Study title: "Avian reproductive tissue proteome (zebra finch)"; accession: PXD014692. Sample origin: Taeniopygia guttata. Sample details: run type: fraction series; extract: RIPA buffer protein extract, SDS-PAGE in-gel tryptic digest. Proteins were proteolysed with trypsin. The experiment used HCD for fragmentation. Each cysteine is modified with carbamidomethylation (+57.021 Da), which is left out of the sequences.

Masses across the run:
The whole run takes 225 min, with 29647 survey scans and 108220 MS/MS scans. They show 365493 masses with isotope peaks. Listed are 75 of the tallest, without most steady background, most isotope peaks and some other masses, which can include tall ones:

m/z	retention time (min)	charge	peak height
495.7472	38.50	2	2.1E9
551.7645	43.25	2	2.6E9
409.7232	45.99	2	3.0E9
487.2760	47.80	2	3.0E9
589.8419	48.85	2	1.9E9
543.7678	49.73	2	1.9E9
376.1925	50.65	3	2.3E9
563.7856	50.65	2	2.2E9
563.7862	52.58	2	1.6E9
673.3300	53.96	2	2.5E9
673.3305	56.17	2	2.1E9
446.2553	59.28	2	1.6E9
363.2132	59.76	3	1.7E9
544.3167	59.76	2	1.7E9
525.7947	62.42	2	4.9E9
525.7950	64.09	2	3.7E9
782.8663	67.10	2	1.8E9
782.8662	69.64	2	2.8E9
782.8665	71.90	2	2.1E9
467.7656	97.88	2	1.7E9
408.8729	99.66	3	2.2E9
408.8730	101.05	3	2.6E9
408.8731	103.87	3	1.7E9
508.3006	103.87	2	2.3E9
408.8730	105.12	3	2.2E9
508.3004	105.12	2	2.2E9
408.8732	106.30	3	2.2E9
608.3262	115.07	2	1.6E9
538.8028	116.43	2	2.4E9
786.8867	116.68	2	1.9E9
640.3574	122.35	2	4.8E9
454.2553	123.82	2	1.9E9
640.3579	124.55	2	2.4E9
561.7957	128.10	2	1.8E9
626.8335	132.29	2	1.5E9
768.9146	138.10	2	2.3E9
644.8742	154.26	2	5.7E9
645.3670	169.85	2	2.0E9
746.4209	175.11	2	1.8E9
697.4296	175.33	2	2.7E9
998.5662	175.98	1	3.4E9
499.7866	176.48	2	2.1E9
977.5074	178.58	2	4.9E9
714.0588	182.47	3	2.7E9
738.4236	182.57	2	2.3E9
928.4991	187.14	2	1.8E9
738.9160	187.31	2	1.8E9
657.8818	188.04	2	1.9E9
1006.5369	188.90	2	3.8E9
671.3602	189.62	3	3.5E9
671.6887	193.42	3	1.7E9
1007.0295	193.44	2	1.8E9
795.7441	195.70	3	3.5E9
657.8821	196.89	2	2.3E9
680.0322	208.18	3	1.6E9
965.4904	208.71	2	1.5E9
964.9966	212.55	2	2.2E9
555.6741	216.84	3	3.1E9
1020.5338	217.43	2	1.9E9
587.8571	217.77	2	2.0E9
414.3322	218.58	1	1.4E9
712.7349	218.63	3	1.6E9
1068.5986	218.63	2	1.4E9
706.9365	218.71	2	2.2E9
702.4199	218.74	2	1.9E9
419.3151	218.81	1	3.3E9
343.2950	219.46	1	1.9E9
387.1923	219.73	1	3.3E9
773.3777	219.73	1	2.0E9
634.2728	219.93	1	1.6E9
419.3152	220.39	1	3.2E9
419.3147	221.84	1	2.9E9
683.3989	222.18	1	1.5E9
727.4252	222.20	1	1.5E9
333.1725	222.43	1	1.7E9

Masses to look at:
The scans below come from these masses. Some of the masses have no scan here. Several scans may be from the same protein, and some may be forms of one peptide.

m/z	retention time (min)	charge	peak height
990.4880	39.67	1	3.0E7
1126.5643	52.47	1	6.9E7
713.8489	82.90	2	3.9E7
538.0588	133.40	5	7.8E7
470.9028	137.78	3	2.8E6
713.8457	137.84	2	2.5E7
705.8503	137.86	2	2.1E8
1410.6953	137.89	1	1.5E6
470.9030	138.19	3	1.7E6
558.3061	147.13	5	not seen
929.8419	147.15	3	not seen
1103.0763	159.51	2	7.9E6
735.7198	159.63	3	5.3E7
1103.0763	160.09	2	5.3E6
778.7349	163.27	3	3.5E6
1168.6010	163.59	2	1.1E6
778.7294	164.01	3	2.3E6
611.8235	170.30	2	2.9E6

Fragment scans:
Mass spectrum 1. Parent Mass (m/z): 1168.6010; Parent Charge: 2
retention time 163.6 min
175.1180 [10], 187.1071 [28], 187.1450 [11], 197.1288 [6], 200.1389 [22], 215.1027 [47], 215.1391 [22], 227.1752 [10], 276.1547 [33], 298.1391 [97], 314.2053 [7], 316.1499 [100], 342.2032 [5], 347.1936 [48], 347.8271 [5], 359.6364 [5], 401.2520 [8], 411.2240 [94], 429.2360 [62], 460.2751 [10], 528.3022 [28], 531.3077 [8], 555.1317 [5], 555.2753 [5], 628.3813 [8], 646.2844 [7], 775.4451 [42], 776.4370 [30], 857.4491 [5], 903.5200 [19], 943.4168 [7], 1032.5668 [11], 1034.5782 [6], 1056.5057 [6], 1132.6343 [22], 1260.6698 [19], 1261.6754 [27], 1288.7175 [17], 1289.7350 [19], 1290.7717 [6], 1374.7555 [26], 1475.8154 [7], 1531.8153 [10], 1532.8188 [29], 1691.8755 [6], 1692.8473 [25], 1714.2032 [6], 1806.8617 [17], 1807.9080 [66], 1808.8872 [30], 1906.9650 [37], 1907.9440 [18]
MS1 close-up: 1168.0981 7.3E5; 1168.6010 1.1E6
Putative peptide: DVTIVDCGTIEVEKPFAIAKE selected as M+2
P(correct): 99%
Runners-up: n/a
Source protein: Peptidyl-prolyl cis-trans isomerase (PPIB, H0ZVH0)
Matched peaks: {"b3": 316.1499, "b3-H2O": 298.1391, "b4-H2O": 411.2240, "b4": 429.2360, "y3": 347.1936, "b2": 215.1027, "y7": 775.4451, "y2": 276.1547, "y14 isotope": 1532.8188, "b5": 528.3022, "a2": 187.1071, "y11 isotope": 1261.6754, "internal AK": 200.1389, "internal TI": 215.1391, "y11": 1260.6698, "y8": 903.5200, "y16": 1806.8617, "internal TI-CO": 187.1450, "y9": 1032.5668, "y4": 460.2751, "y14": 1531.8153, "y5": 531.3077, "internal PFAIAK": 628.3813, "b9-H2O": 943.4168, "internal VTI": 314.2053, "y15": 1691.8755, "b10-H2O": 1056.5057, "internal TI-H2O": 197.1288, "internal IEV": 342.2032}

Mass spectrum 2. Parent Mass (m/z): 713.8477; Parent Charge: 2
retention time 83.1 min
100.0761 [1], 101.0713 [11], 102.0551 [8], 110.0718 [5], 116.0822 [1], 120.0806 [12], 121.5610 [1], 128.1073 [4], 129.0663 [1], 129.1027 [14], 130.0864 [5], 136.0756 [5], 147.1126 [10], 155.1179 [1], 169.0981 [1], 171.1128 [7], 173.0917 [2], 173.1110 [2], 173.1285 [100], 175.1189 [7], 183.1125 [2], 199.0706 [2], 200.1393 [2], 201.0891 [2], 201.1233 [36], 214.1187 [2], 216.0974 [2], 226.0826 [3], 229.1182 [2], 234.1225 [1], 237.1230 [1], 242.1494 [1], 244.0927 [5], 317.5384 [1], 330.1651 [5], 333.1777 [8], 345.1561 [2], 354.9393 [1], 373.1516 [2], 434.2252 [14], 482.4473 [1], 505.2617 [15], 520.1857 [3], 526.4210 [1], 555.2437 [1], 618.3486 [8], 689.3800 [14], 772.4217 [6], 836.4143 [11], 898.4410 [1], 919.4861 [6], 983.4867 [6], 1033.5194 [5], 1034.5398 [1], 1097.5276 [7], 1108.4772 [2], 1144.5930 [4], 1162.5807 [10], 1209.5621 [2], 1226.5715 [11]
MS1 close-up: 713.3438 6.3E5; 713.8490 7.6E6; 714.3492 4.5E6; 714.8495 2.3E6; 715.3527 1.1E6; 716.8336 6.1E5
Putative peptide: TVENFM(ox)ALATGEK
P(correct): 99%
Runners-up: n/a
Source protein: Peptidyl-prolyl cis-trans isomerase (PPIB, H0ZVH0)
Matched peaks: {"a2": 173.1285, "b2": 201.1233, "y5": 505.2617, "y1-H2O": 129.1027, "y7": 689.3800, "y4": 434.2252, "imm. F": 120.0806, "y8": 836.4143, "y11": 1226.5715, "y1": 147.1126, "y11-CH4SO": 1162.5807, "y6": 618.3486, "imm. E": 102.0551, "y3": 333.1777, "y10": 1097.5276, "y9": 983.4867, "y9-CH4SO": 919.4861, "y8-CH4SO": 772.4217, "b3": 330.1651, "internal EN": 244.0927, "y1-NH3": 130.0864, "internal EN-H2O": 226.0826, "internal VE": 229.1182, "b2-H2O": 183.1125, "internal AT": 173.0917, "internal EN-CO": 216.0974}

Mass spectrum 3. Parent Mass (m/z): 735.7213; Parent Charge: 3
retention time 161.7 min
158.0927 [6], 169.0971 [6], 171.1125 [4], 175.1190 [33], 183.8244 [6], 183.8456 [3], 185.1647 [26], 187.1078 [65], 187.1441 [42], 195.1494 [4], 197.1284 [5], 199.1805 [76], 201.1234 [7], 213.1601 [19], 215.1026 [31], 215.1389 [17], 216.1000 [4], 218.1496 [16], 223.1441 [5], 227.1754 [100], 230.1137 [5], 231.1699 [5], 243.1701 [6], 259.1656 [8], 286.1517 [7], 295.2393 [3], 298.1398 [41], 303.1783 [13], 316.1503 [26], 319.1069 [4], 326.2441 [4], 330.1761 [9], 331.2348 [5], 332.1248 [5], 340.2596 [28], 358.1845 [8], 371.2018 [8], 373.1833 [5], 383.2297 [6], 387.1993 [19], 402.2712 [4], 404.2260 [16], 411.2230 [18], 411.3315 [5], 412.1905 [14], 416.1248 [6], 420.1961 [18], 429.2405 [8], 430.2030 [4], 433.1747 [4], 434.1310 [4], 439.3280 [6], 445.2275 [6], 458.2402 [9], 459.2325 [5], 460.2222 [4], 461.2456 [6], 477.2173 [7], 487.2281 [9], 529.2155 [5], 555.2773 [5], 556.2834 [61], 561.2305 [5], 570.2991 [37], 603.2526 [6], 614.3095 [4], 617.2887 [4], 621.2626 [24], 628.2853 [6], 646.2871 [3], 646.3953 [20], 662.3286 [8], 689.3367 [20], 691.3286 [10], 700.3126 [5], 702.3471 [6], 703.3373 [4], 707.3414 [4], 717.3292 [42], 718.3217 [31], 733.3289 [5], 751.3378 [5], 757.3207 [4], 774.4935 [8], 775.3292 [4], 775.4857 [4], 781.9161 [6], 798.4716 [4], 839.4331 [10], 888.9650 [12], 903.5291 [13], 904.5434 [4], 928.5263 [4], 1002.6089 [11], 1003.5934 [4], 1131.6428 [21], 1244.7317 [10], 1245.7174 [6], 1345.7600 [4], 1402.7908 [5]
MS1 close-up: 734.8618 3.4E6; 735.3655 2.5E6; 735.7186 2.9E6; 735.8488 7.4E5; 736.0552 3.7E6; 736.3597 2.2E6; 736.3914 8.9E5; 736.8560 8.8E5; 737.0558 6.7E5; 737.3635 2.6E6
Putative peptide: DVTIVDCGTIEVEKPFAIAK
P(correct): 99%
Runners-up: n/a
Source protein: Peptidyl-prolyl cis-trans isomerase (PPIB, H0ZVH0)
Matched peaks: {"a2": 187.1078, "b3-H2O": 298.1398, "b2": 215.1026, "b3": 316.1503, "y10": 1131.6428, "y6": 646.3953, "b4-H2O": 411.2230, "y2": 218.1496, "y8": 903.5291, "y16++": 888.9650, "y9": 1002.6089, "y11": 1244.7317, "y15++": 839.4331, "y7": 774.4935, "b4": 429.2405, "y2-NH3": 201.1234, "y14++": 781.9161, "y13": 1402.7908, "y3": 331.2348, "y12": 1345.7600, "internal CGT": 319.1069, "y4": 402.2712}

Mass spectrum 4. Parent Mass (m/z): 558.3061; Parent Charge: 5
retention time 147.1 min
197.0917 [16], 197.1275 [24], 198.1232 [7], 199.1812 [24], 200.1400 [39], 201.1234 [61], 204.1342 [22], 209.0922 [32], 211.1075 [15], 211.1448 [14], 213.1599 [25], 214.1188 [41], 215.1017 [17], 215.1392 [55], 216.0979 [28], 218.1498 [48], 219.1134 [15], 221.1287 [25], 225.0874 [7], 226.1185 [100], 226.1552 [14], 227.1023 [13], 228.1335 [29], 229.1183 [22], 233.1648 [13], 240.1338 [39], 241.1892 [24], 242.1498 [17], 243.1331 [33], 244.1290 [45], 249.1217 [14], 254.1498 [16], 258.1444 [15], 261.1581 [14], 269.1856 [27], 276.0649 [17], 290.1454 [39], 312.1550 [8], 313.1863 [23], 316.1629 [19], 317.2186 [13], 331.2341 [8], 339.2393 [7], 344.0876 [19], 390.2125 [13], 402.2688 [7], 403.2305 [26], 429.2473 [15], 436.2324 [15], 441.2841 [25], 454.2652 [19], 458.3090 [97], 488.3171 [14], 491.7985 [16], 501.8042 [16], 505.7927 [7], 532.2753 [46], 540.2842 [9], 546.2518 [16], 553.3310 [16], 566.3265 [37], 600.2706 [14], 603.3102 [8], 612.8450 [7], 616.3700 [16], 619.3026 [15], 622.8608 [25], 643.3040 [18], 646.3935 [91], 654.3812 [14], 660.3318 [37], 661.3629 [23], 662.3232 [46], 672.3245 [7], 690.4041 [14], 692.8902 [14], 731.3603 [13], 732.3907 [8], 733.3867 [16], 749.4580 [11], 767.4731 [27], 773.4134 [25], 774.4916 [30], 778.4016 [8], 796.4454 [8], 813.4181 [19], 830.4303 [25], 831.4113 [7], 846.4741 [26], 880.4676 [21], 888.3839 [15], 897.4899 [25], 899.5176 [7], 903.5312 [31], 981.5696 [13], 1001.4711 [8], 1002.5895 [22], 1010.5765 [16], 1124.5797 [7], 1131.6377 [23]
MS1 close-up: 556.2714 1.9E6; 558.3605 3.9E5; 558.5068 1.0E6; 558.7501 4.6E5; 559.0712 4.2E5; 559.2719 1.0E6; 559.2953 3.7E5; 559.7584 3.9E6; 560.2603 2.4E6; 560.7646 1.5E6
Putative peptide: DKPLKDVTIVDCGTIEVEKPFAIAK selected as M+1
P(correct): 99%
Runners-up: n/a
Source protein: Peptidyl-prolyl cis-trans isomerase (PPIB, H0ZVH0)
Matched peaks: {"b2-H2O": 226.1185, "y6": 646.3935, "y2-NH3": 201.1234, "y2": 218.1498, "b2": 244.1290, "y2-H2O": 200.1400, "y10++": 566.3265, "y8": 903.5312, "y7": 774.4916, "internal FAIA": 403.2305, "y14-NH3++": 773.4134, "y11++": 622.8608, "b8": 897.4899, "y15-H2O++": 830.4303, "y10": 1131.6377, "a3": 313.1863, "y9": 1002.5895, "b8-NH3": 880.4676, "b4": 454.2652, "internal PFA": 316.1629, "y9++": 501.8042, "b9": 1010.5765, "internal PLKDV": 553.3310, "internal PFAI": 429.2473, "y13-H2O++": 692.8902, "internal PLKDVT": 654.3812, "b7-NH3++": 390.2125, "b2-NH3": 227.1023, "b7": 796.4454, "y3": 331.2341, "y4": 402.2688, "internal KPL": 339.2393, "b9++": 505.7927, "b11++": 612.8450}

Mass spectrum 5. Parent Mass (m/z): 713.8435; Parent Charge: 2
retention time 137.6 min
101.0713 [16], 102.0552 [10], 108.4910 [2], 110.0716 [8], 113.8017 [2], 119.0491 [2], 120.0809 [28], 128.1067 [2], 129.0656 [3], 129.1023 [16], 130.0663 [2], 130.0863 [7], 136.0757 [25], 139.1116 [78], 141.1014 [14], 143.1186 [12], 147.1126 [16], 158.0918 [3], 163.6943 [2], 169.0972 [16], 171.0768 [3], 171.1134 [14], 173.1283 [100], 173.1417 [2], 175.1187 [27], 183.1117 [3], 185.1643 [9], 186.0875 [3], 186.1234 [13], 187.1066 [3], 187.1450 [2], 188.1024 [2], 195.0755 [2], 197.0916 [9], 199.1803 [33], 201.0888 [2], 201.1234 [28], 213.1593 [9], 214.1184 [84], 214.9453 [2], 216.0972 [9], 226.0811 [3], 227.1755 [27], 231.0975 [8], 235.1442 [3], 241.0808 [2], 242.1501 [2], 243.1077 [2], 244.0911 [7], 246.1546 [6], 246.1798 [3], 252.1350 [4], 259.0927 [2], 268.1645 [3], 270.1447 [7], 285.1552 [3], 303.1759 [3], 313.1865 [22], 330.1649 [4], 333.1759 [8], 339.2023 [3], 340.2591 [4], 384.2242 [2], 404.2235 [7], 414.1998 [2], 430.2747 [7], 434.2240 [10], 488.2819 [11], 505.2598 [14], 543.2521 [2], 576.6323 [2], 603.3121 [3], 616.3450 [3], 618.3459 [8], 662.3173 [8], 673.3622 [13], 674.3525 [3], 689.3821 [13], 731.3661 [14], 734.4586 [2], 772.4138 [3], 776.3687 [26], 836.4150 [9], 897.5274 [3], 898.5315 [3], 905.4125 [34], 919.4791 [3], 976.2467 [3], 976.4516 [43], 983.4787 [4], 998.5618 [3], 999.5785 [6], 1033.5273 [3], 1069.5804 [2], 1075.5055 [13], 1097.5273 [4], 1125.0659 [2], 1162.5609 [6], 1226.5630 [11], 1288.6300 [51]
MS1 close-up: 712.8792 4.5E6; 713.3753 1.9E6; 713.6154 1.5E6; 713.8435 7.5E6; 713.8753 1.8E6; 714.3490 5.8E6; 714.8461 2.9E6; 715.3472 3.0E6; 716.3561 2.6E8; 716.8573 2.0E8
Same precursor as scan 2, but 55 min later. Recurring here: scan 2's y4, y5, y6, y7, y8, y9, y10 and y11.
Putative peptide: TVENFM(ox)ALATGEK
P(correct): 90%
Runners-up: n/a
Source protein: Peptidyl-prolyl cis-trans isomerase (PPIB, H0ZVH0)
Matched peaks: {"a2": 173.1283, "b8-NH3": 905.4125, "imm. F": 120.0809, "b2": 201.1234, "y1": 147.1126, "y1-H2O": 129.1023, "y5": 505.2598, "y7": 689.3821, "y11": 1226.5630, "y4": 434.2240, "imm. E": 102.0552, "y8": 836.4150, "y6": 618.3459, "y3": 333.1759, "y1-NH3": 130.0863, "y9": 983.4787, "y10": 1097.5273, "b3": 330.1649, "y10-CH4SO": 1033.5273, "b2-H2O": 183.1117, "y8-CH4SO": 772.4138}

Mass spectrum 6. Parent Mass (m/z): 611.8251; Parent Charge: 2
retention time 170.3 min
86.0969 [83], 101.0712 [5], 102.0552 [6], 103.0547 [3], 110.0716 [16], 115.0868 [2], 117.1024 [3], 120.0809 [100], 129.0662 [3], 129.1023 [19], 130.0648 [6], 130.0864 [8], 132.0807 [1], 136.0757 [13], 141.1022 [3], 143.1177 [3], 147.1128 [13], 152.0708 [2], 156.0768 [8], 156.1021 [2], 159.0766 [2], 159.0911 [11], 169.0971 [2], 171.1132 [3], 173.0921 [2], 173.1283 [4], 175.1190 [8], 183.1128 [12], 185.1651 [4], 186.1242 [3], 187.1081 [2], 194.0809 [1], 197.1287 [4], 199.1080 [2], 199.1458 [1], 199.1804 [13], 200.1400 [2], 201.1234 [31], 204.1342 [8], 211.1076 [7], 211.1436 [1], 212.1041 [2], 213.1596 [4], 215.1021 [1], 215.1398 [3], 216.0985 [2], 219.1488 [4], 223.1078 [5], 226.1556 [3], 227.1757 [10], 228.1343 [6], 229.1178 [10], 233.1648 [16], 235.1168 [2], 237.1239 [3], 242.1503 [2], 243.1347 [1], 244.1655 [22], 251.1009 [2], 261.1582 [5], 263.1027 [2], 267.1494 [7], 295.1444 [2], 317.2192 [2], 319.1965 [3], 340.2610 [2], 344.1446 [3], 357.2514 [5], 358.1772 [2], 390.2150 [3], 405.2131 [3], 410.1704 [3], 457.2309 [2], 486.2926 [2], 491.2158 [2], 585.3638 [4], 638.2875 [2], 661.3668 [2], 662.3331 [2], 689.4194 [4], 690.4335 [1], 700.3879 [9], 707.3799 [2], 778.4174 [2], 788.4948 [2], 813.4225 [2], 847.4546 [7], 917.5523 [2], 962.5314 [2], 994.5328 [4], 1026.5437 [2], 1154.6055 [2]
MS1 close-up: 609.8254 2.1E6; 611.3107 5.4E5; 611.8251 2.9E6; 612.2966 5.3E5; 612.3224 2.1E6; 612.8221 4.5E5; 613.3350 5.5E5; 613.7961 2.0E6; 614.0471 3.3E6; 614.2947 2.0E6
Putative peptide: EVFFDVELPK
P(correct): 90%
Runners-up: n/a
Source protein: Inter-alpha-trypsin inhibitor heavy chain H3 (LOC100227823, A0A674HCU1)
Matched peaks: {"imm. F": 120.0809, "imm. L/I": 86.0969, "a2": 201.1234, "y2": 244.1655, "y1-H2O": 129.1023, "y1": 147.1128, "b2": 229.1178, "y6": 700.3879, "y1-NH3": 130.0864, "internal FF-CO": 267.1494, "y7": 847.4546, "b2-H2O": 211.1076, "a1": 102.0552, "y3": 357.2514, "y8": 994.5328, "y5": 585.3638, "internal FFD": 410.1704, "y2-H2O": 226.1556, "internal DVE": 344.1446, "internal EL-CO": 215.1398, "b3-H2O": 358.1772, "internal FDVE": 491.2158, "y4": 486.2926, "internal DV-CO": 187.1081, "internal FF": 295.1444, "internal FD": 263.1027, "internal DVEL": 457.2309, "b5": 638.2875, "internal LP": 211.1436, "internal EL": 243.1347, "internal DV": 215.1021}

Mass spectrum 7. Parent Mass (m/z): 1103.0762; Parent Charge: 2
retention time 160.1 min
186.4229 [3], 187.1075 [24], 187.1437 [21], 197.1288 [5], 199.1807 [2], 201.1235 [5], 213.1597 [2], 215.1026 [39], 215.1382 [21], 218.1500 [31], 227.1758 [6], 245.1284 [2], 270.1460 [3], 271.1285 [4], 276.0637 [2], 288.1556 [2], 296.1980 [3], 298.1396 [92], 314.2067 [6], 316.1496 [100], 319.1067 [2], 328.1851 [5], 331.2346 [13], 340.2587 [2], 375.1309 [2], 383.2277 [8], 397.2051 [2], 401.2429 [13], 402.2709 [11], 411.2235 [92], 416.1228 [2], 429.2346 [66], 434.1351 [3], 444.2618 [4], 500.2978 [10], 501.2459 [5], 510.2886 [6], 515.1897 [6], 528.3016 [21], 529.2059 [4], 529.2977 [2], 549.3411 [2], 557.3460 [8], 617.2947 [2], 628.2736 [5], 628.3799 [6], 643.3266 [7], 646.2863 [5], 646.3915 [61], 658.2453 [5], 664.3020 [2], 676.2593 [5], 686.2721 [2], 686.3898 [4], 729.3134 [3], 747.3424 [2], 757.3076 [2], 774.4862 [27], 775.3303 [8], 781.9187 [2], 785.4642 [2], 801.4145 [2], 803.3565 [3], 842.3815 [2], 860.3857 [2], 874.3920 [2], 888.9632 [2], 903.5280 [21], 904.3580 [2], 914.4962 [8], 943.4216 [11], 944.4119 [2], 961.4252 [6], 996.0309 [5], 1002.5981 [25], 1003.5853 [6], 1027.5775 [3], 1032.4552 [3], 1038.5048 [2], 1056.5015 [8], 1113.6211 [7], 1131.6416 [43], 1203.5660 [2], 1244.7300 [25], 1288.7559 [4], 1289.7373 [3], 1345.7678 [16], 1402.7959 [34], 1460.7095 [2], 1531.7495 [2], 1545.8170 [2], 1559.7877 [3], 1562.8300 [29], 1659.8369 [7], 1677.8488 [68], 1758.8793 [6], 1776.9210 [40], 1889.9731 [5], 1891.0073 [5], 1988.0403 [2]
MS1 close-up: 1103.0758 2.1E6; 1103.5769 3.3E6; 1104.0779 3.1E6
Same neutral mass as scan 3, at another charge, but 2 min earlier. The peaks in common include scan 3's y8, y9, y10, y11, y12, y13, y14++ and y16++.
Putative peptide: DVTIVDCGTIEVEKPFAIAK
P(correct): 99%
Runners-up: n/a
Source protein: Peptidyl-prolyl cis-trans isomerase (PPIB, H0ZVH0)
Matched peaks: {"b3": 316.1496, "b3-H2O": 298.1396, "b4-H2O": 411.2235, "y15": 1677.8488, "b4": 429.2346, "y6": 646.3915, "y10": 1131.6416, "y16": 1776.9210, "b2": 215.1026, "y13": 1402.7959, "y2": 218.1500, "y14": 1562.8300, "y7": 774.4862, "y11": 1244.7300, "y9": 1002.5981, "a2": 187.1075, "y8": 903.5280, "internal TI": 215.1382, "b5": 528.3016, "internal TI-CO": 187.1437, "y12": 1345.7678, "y3": 331.2346, "b9-H2O": 943.4216, "y4": 402.2709, "b10-H2O": 1056.5015, "y15-H2O": 1659.8369, "b6": 643.3266, "y10-H2O": 1113.6211, "y3-NH3": 314.2067, "b5-H2O": 510.2886, "b9": 961.4252, "internal IVD": 328.1851, "internal TI-H2O": 197.1288, "y18++": 996.0309, "y2-NH3": 201.1235, "internal KPFA": 444.2618, "internal DCGT": 434.1351, "b7": 803.3565, "y5": 549.3411, "y14-NH3": 1545.8170, "b11": 1203.5660, "internal PF": 245.1284, "internal CGT": 319.1067, "y14++": 781.9187, "internal IV": 213.1597, "b8": 860.3857, "a3": 288.1556, "b8-H2O": 842.3815, "y16++": 888.9632, "internal VDC": 375.1309, "internal DC": 276.0637}

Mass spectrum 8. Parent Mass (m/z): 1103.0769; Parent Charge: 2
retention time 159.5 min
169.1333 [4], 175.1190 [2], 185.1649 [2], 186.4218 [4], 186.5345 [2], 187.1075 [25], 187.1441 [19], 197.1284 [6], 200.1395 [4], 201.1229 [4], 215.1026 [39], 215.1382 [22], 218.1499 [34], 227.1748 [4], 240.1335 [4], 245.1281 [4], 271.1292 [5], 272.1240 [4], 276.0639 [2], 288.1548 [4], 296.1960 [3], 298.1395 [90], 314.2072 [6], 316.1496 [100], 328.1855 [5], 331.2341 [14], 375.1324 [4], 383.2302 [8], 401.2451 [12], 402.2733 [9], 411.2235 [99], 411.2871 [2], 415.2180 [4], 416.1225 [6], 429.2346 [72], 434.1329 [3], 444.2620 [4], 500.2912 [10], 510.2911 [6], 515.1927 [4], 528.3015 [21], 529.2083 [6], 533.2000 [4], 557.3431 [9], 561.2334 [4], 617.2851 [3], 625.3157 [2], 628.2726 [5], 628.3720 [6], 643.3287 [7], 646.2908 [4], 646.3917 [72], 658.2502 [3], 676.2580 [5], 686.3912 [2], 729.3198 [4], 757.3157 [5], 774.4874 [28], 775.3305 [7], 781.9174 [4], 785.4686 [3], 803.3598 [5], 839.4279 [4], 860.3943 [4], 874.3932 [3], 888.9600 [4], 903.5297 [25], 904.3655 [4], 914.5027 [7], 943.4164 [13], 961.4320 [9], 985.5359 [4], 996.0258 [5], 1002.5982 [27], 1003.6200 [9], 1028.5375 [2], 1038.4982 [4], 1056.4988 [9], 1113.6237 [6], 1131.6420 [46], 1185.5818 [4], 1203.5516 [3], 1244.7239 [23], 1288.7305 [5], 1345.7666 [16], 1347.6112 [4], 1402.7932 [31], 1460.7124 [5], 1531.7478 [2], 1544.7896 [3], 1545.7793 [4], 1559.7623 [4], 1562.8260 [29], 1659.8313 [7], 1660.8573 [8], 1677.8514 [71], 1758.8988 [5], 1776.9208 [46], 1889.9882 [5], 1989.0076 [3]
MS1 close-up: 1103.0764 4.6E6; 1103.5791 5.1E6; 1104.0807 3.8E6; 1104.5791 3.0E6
The same precursor as scan 7. Recurring here: scan 7's y12, y13, y14, y14++, y15, y16, y16++ and y18++.
Putative peptide: DVTIVDCGTIEVEKPFAIAK
P(correct): 99%
Runners-up: n/a
Source protein: Peptidyl-prolyl cis-trans isomerase (PPIB, H0ZVH0)
Matched peaks: {"b3": 316.1496, "b4-H2O": 411.2235, "b3-H2O": 298.1395, "b4": 429.2346, "y6": 646.3917, "y15": 1677.8514, "y10": 1131.6420, "y16": 1776.9208, "b2": 215.1026, "y2": 218.1499, "y13": 1402.7932, "y14": 1562.8260, "y7": 774.4874, "y9": 1002.5982, "y8": 903.5297, "a2": 187.1075, "y11": 1244.7239, "internal TI": 215.1382, "b5": 528.3015, "internal TI-CO": 187.1441, "y12": 1345.7666, "y3": 331.2341, "b9-H2O": 943.4164, "y4": 402.2733, "b10-H2O": 1056.4988, "b9": 961.4320, "y15-H2O": 1659.8313, "b6": 643.3287, "b5-H2O": 510.2911, "y10-H2O": 1113.6237, "internal TI-H2O": 197.1284, "y3-NH3": 314.2072, "y17": 1889.9882, "y16-H2O": 1758.8988, "b7": 803.3598, "y18++": 996.0258, "internal IVD": 328.1855, "y14++": 781.9174, "y16++": 888.9600, "y15++": 839.4279, "internal VDC": 375.1324, "b14": 1559.7623, "internal KPFA": 444.2620, "internal PF": 245.1281, "a3": 288.1548, "y2-H2O": 200.1395, "y2-NH3": 201.1229, "b11": 1203.5516, "internal DCGT": 434.1329, "internal DC": 276.0639, "b6-H2O": 625.3157}

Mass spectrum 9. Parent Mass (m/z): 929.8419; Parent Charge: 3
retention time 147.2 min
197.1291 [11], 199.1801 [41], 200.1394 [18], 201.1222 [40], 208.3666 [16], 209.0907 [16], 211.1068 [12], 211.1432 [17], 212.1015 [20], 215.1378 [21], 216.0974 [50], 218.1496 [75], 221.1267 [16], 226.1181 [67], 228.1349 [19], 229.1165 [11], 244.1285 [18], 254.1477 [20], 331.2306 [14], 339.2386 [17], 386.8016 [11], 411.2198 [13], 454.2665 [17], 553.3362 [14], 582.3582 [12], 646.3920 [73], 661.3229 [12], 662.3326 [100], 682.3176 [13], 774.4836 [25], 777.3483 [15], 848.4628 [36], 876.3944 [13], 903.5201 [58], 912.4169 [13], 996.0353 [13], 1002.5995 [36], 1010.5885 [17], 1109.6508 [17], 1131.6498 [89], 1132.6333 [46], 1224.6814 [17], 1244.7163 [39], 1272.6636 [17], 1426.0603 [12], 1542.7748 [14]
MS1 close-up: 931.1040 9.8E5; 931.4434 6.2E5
Putative peptide: DKPLKDVTIVDCGTIEVEKPFAIAK selected as M+1
P(correct): 99%
Runners-up: n/a
Source protein: Peptidyl-prolyl cis-trans isomerase (PPIB, H0ZVH0)
Matched peaks: {"y10": 1131.6498, "y2": 218.1496, "y6": 646.3920, "b2-H2O": 226.1181, "y8": 903.5201, "y2-NH3": 201.1222, "y11": 1244.7163, "y9": 1002.5995, "y23+++": 848.4628, "y7": 774.4836, "internal TI": 215.1378, "b2": 244.1285, "y2-H2O": 200.1394, "b11": 1224.6814, "b9": 1010.5885, "b4": 454.2665, "b10": 1109.6508, "internal PL": 211.1432, "internal KPL": 339.2386, "b14": 1542.7748, "y3": 331.2306, "internal PLKDV": 553.3362, "y18++": 996.0353, "internal EV-H2O": 211.1068, "b5": 582.3582, "internal EV": 229.1165, "internal TI-H2O": 197.1291}

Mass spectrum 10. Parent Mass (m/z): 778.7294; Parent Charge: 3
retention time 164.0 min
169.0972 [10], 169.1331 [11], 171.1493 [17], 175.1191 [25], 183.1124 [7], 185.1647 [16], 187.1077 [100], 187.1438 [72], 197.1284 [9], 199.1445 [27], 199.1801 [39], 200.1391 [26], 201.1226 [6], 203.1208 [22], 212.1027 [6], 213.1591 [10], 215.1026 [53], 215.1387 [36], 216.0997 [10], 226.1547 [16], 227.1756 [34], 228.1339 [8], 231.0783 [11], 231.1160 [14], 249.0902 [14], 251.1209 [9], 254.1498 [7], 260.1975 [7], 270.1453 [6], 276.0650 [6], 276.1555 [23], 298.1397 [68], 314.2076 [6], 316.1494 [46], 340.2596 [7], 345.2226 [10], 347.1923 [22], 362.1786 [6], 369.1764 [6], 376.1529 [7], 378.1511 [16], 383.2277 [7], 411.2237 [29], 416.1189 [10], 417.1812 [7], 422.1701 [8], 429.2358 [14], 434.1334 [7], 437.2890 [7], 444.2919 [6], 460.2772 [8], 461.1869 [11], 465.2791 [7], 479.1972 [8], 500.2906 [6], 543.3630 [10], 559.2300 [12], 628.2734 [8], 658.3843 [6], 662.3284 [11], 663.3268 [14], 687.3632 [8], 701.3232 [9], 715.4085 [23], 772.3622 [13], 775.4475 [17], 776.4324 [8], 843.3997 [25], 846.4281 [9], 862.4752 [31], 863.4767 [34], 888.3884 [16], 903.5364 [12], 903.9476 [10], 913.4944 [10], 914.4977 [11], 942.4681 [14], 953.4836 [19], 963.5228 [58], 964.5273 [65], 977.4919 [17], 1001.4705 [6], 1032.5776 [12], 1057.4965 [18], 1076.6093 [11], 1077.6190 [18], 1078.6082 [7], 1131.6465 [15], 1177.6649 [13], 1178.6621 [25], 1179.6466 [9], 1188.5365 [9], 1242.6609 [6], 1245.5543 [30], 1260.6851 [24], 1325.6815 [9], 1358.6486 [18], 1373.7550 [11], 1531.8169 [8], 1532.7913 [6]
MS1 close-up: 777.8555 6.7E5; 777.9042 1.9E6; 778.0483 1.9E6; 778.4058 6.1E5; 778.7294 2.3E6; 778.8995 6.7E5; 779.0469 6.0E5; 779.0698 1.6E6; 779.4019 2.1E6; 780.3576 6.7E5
Relative to scan 3, this peptide measures about 129.02 Da heavier. The peaks in common include scan 3's b2, b3 and b4. Shifted by that mass: scan 3's y7 to 903.5364 (y8 here), y9 to 1131.6465 (y10 here), y10 to 1260.6851 (y11 here), y11 to 1373.7550 (y12 here), y13 to 1531.8169 (y14 here).
Putative peptide: DVTIVDCGTIEVEKPFAIAKE
P(correct): 90%
Runners-up: n/a
Source protein: Peptidyl-prolyl cis-trans isomerase (PPIB, H0ZVH0)
Matched peaks: {"a2": 187.1077, "b3-H2O": 298.1397, "b2": 215.1026, "b3": 316.1494, "b4-H2O": 411.2237, "y11": 1260.6851, "y2": 276.1555, "y3": 347.1923, "y17++": 953.4836, "y7": 775.4475, "y10": 1131.6465, "b4": 429.2358, "y9": 1032.5776, "y8": 903.5364, "y12": 1373.7550, "y16++": 903.9476, "y15++": 846.4281, "y4": 460.2772, "y14": 1531.8169, "internal DCGT": 434.1334, "internal VTI": 314.2076, "y11-H2O": 1242.6609, "internal PFAIA": 500.2906}
Probable second peptide in the scan: MVM(ox)TLTFGDVVAVR (2+), giving y1 175.1191, b2 231.1160, y3 345.2226, b3 378.1511, y4 444.2919, b4 479.1972, y5 543.3630, y6 658.3843, y7 715.4085, y8 862.4752, y9 963.5228, y10 1076.6093, y11 1177.6649

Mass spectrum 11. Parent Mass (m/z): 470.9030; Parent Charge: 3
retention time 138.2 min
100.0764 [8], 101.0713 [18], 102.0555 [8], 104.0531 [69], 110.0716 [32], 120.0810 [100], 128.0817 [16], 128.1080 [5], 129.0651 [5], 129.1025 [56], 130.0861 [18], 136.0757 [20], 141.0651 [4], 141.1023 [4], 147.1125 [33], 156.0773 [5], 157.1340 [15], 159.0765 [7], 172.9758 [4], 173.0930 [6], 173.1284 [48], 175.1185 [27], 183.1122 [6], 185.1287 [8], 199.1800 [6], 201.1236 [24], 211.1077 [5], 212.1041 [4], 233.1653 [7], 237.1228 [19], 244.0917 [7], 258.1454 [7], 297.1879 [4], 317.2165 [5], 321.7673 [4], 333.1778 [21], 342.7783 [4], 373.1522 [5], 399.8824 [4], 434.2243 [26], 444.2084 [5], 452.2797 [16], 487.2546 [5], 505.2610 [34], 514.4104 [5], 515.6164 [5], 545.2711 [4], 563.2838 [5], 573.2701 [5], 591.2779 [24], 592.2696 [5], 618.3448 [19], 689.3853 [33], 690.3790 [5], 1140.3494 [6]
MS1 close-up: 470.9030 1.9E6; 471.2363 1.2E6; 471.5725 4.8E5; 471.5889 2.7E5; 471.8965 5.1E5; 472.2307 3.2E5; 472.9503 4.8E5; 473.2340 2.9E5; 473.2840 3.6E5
Relative to scan 5, this peptide measures about 15.99 Da lighter. Shared peaks include that scan's b2, y1, y3, y4, y5, y6 and y7.
Putative peptide: TVENFMALATGEK
P(correct): 99%
Runners-up: n/a
Source protein: Peptidyl-prolyl cis-trans isomerase (PPIB, H0ZVH0)
Matched peaks: {"imm. F": 120.0810, "imm. M": 104.0531, "y1-H2O": 129.1025, "a2": 173.1284, "y5": 505.2610, "y7": 689.3853, "y1": 147.1125, "y4": 434.2243, "b2": 201.1236, "b5": 591.2779, "y3": 333.1778, "y6": 618.3448, "y1-NH3": 130.0861, "internal AL-CO": 157.1340, "internal AL": 185.1287, "imm. E": 102.0555, "y2-H2O": 258.1454, "internal TG": 159.0765, "internal EN": 244.0917, "internal AT": 173.0930, "b2-H2O": 183.1122, "b4": 444.2084, "a5": 563.2838, "y5-H2O": 487.2546, "b5-H2O": 573.2701, "internal TG-H2O": 141.0651}

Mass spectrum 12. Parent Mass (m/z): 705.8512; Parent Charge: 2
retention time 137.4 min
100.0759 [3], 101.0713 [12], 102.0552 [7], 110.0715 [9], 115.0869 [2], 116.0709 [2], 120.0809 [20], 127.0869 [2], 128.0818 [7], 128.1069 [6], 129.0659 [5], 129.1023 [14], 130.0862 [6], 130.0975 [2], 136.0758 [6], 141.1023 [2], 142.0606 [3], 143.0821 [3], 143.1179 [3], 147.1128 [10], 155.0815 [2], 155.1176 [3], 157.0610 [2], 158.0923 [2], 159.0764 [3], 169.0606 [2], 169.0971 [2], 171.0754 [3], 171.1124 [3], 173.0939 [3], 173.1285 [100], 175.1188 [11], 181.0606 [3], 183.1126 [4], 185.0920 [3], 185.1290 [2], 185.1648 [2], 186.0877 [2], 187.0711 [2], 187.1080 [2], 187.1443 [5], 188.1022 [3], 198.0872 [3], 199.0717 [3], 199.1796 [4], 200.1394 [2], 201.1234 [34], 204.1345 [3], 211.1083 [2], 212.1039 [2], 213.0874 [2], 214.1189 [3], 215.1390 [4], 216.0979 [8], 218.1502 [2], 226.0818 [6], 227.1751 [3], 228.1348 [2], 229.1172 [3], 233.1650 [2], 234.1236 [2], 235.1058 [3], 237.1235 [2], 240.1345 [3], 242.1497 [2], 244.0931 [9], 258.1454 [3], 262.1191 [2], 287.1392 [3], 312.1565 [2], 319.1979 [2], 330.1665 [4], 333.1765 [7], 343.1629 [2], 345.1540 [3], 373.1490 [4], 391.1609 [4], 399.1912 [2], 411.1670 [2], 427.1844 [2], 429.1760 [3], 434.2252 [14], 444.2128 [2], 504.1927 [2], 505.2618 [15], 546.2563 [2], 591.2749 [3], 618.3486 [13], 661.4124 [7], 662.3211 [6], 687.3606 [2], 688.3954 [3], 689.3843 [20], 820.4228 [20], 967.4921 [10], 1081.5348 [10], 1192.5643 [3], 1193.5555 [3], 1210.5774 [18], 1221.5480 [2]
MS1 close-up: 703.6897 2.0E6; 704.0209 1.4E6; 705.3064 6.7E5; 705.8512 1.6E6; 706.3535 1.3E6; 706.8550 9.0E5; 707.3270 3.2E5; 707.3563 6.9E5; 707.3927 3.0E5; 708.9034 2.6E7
Same neutral mass as scan 11, in a different charge state. The peaks in common include that scan's b4, b5, y1, y3, y4, y5, y6 and y7.
Putative peptide: TVENFMALATGEK
P(correct): 99%
Runners-up: n/a
Source protein: Peptidyl-prolyl cis-trans isomerase (PPIB, H0ZVH0)
Matched peaks: {"a2": 173.1285, "b2": 201.1234, "y8": 820.4228, "imm. F": 120.0809, "y7": 689.3843, "y11": 1210.5774, "y5": 505.2618, "y1-H2O": 129.1023, "y4": 434.2252, "y6": 618.3486, "y1": 147.1128, "y9": 967.4921, "y10": 1081.5348, "internal EN": 244.0931, "internal EN-CO": 216.0979, "y3": 333.1765, "imm. E": 102.0552, "y1-NH3": 130.0862, "internal EN-H2O": 226.0818, "internal ENF-H2O": 373.1490, "b2-H2O": 183.1126, "b3": 330.1665, "internal ENF": 391.1609, "internal AT": 173.0939, "y11-NH3": 1193.5555, "y11-H2O": 1192.5643, "internal VE": 229.1172, "internal TG": 159.0764, "y2-H2O": 258.1454, "b5": 591.2749, "internal GE": 187.0711, "internal NF-CO": 234.1236, "internal VE-H2O": 211.1083, "b3-H2O": 312.1565, "internal NF": 262.1191, "b4": 444.2128, "internal VEN": 343.1629, "internal AT-H2O": 155.0815, "internal AL": 185.1290, "internal GE-H2O": 169.0606, "b4-NH3": 427.1844}

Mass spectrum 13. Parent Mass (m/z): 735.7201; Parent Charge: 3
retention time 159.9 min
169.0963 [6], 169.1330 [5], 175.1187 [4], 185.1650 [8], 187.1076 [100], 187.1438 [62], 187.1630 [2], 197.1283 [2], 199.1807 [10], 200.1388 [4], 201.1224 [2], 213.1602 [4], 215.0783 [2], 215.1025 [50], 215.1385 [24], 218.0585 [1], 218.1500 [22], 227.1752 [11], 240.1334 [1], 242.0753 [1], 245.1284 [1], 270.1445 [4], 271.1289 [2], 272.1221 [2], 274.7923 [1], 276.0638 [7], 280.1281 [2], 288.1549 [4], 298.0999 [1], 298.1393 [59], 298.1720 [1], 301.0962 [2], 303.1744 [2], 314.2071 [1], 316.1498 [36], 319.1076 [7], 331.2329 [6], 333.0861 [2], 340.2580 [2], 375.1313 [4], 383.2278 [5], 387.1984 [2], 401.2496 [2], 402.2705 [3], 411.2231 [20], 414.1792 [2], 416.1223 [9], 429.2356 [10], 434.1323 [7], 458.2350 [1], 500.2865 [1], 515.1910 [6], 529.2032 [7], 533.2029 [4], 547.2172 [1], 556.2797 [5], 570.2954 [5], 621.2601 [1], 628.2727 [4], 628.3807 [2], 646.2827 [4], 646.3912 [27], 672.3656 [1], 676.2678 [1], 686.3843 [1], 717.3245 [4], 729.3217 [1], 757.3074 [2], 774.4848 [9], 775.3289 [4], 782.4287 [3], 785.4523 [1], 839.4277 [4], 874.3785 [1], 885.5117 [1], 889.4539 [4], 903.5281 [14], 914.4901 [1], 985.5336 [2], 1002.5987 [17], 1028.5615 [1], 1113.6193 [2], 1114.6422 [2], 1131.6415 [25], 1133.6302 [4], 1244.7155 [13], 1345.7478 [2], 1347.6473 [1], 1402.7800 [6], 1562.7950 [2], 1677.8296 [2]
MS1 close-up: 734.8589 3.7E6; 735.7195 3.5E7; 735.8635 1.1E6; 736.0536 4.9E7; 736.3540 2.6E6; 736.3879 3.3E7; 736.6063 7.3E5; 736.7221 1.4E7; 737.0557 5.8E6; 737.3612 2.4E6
Same neutral mass as scan 7, at another charge and at about the same time. The peaks in common include scan 7's y6, y7, y8, y9, y10, y11, y13 and y15.
Putative peptide: DVTIVDCGTIEVEKPFAIAK
P(correct): 99%
Runners-up: n/a
Source protein: Peptidyl-prolyl cis-trans isomerase (PPIB, H0ZVH0)
Matched peaks: {"a2": 187.1076, "internal TI-CO": 187.1438, "b3-H2O": 298.1393, "b2": 215.1025, "b3": 316.1498, "y6": 646.3912, "y10": 1131.6415, "internal TI": 215.1385, "y2": 218.1500, "b4-H2O": 411.2231, "y9": 1002.5987, "y8": 903.5281, "y11": 1244.7155, "b4": 429.2356, "y7": 774.4848, "internal IV-CO": 185.1650, "internal DCGT": 434.1323, "internal DC": 276.0638, "internal CGT": 319.1076, "y3": 331.2329, "y13": 1402.7800, "y2-H2O": 200.1388, "y15++": 839.4277, "internal VDC": 375.1313, "internal IV": 213.1602, "a3": 288.1549, "y4": 402.2705, "y10-H2O": 1113.6193, "internal DCG": 333.0861, "y15": 1677.8296, "internal TI-H2O": 197.1283, "y2-NH3": 201.1224, "internal CGT-H2O": 301.0962, "internal CG": 218.0585, "internal PF": 245.1284, "y8-H2O": 885.5117, "y3-NH3": 314.2071, "internal PFAIA": 500.2865}

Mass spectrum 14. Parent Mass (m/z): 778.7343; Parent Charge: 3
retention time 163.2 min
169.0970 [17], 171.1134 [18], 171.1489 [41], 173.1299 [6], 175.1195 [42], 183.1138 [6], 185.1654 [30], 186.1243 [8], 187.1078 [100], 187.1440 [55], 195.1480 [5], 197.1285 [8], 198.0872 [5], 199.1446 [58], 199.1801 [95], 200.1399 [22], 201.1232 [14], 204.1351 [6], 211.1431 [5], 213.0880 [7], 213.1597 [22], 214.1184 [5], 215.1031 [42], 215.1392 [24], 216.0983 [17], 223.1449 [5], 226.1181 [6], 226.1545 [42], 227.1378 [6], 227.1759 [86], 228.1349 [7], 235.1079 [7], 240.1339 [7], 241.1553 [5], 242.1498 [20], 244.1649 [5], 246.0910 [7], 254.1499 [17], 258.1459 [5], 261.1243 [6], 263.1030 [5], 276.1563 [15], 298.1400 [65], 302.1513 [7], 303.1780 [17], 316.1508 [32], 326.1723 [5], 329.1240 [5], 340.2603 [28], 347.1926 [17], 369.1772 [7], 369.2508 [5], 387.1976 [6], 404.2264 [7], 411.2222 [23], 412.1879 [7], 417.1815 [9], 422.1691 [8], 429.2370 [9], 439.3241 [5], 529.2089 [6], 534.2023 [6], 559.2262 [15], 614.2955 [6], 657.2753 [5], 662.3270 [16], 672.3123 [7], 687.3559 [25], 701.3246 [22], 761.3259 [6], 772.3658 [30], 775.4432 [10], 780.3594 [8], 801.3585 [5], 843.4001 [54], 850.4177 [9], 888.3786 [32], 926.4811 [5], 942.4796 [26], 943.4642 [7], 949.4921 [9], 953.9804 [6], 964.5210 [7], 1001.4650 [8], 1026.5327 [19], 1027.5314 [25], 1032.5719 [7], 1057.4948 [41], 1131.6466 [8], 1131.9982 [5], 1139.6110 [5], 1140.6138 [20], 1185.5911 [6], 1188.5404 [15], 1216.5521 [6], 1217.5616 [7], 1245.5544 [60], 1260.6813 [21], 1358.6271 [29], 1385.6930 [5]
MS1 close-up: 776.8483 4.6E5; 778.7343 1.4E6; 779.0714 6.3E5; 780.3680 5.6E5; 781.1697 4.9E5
Same precursor as scan 10. Shared peaks include scan 10's b3, b4, y2, y3, y7, y9, y10 and y11.
Putative peptide: DVTIVDCGTIEVEKPFAIAKE
P(correct): 90%
Runners-up: n/a
Source protein: Peptidyl-prolyl cis-trans isomerase (PPIB, H0ZVH0)
Matched peaks: {"a2": 187.1078, "b3-H2O": 298.1400, "b2": 215.1031, "b3": 316.1508, "b4-H2O": 411.2222, "y11": 1260.6813, "y3": 347.1926, "y2": 276.1563, "y7": 775.4432, "b4": 429.2370, "y10": 1131.6466, "y9": 1032.5719, "y2-H2O": 258.1459}
Probable second peptide in the scan: VVIGMDVAASEFYR (2+), giving y1 175.1195, b2 199.1446, b4 369.2508, y4 614.2955, y5 701.3246, y6 772.3658, y7 843.4001, y9 1057.4948, y10 1188.5404, y11 1245.5544

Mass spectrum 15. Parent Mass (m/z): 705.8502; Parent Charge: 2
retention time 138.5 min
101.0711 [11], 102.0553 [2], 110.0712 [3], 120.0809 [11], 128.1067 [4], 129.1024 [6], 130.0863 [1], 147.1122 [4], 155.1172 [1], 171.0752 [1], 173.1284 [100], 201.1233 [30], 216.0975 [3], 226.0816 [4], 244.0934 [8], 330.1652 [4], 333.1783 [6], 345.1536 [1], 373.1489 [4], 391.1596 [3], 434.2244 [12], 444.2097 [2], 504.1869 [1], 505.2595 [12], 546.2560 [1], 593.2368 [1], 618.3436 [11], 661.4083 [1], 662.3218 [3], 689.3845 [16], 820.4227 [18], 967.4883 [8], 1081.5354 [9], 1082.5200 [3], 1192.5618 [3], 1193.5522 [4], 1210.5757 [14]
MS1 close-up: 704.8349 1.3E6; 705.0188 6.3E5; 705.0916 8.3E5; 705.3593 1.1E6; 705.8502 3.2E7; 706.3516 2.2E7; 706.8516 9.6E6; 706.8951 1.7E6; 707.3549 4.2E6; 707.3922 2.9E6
Same neutral mass as scan 11, at another charge and at about the same time. Recurring here: scan 11's b2, b4, y1, y3, y4, y5, y6 and y7.
Putative peptide: TVENFMALATGEK
P(correct): 99%
Runners-up: n/a
Source protein: Peptidyl-prolyl cis-trans isomerase (PPIB, H0ZVH0)
Matched peaks: {"a2": 173.1284, "b2": 201.1233, "y8": 820.4227, "y7": 689.3845, "y11": 1210.5757, "y5": 505.2595, "y4": 434.2244, "imm. F": 120.0809, "y6": 618.3436, "y10": 1081.5354, "y9": 967.4883, "internal EN": 244.0934, "y3": 333.1783, "y1-H2O": 129.1024, "internal ENF-H2O": 373.1489, "internal EN-H2O": 226.0816, "y1": 147.1122, "y11-NH3": 1193.5522, "b3": 330.1652, "internal EN-CO": 216.0975, "internal ENF": 391.1596, "y11-H2O": 1192.5618, "imm. E": 102.0553, "b4": 444.2097, "y1-NH3": 130.0863}

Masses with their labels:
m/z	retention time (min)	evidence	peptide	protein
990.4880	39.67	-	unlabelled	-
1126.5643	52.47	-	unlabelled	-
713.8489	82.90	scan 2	TVENFM(ox)ALATGEK	PPIB
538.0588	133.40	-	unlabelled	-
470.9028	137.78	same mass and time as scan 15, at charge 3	TVENFMALATGEK	PPIB
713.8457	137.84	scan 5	TVENFM(ox)ALATGEK	PPIB
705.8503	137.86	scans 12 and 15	TVENFMALATGEK	PPIB
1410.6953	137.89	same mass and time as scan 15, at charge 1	TVENFMALATGEK	PPIB
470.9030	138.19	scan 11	TVENFMALATGEK	PPIB
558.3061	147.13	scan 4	DKPLKDVTIVDCGTIEVEKPFAIAK selected as M+1	PPIB
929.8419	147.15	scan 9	DKPLKDVTIVDCGTIEVEKPFAIAK selected as M+1	PPIB
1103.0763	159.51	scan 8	DVTIVDCGTIEVEKPFAIAK	PPIB
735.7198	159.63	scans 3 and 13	DVTIVDCGTIEVEKPFAIAK	PPIB
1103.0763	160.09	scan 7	DVTIVDCGTIEVEKPFAIAK	PPIB
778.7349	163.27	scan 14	DVTIVDCGTIEVEKPFAIAKE	PPIB
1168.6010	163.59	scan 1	DVTIVDCGTIEVEKPFAIAKE selected as M+2	PPIB
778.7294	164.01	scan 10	DVTIVDCGTIEVEKPFAIAKE	PPIB
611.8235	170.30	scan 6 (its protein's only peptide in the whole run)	EVFFDVELPK	Inter-alpha-trypsin inhibitor heavy chain H3 (A0A674HCU1) (rests on one peptide)

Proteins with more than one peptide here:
- Scans 1, 2, 3, 4, 5, 7, 8, 9, 10, 11, 12, 13, 14 and 15: 4 peptides of Peptidyl-prolyl cis-trans isomerase (PPIB, H0ZVH0). These scans cover residues 79-91 and 198-223 of its 223 residues.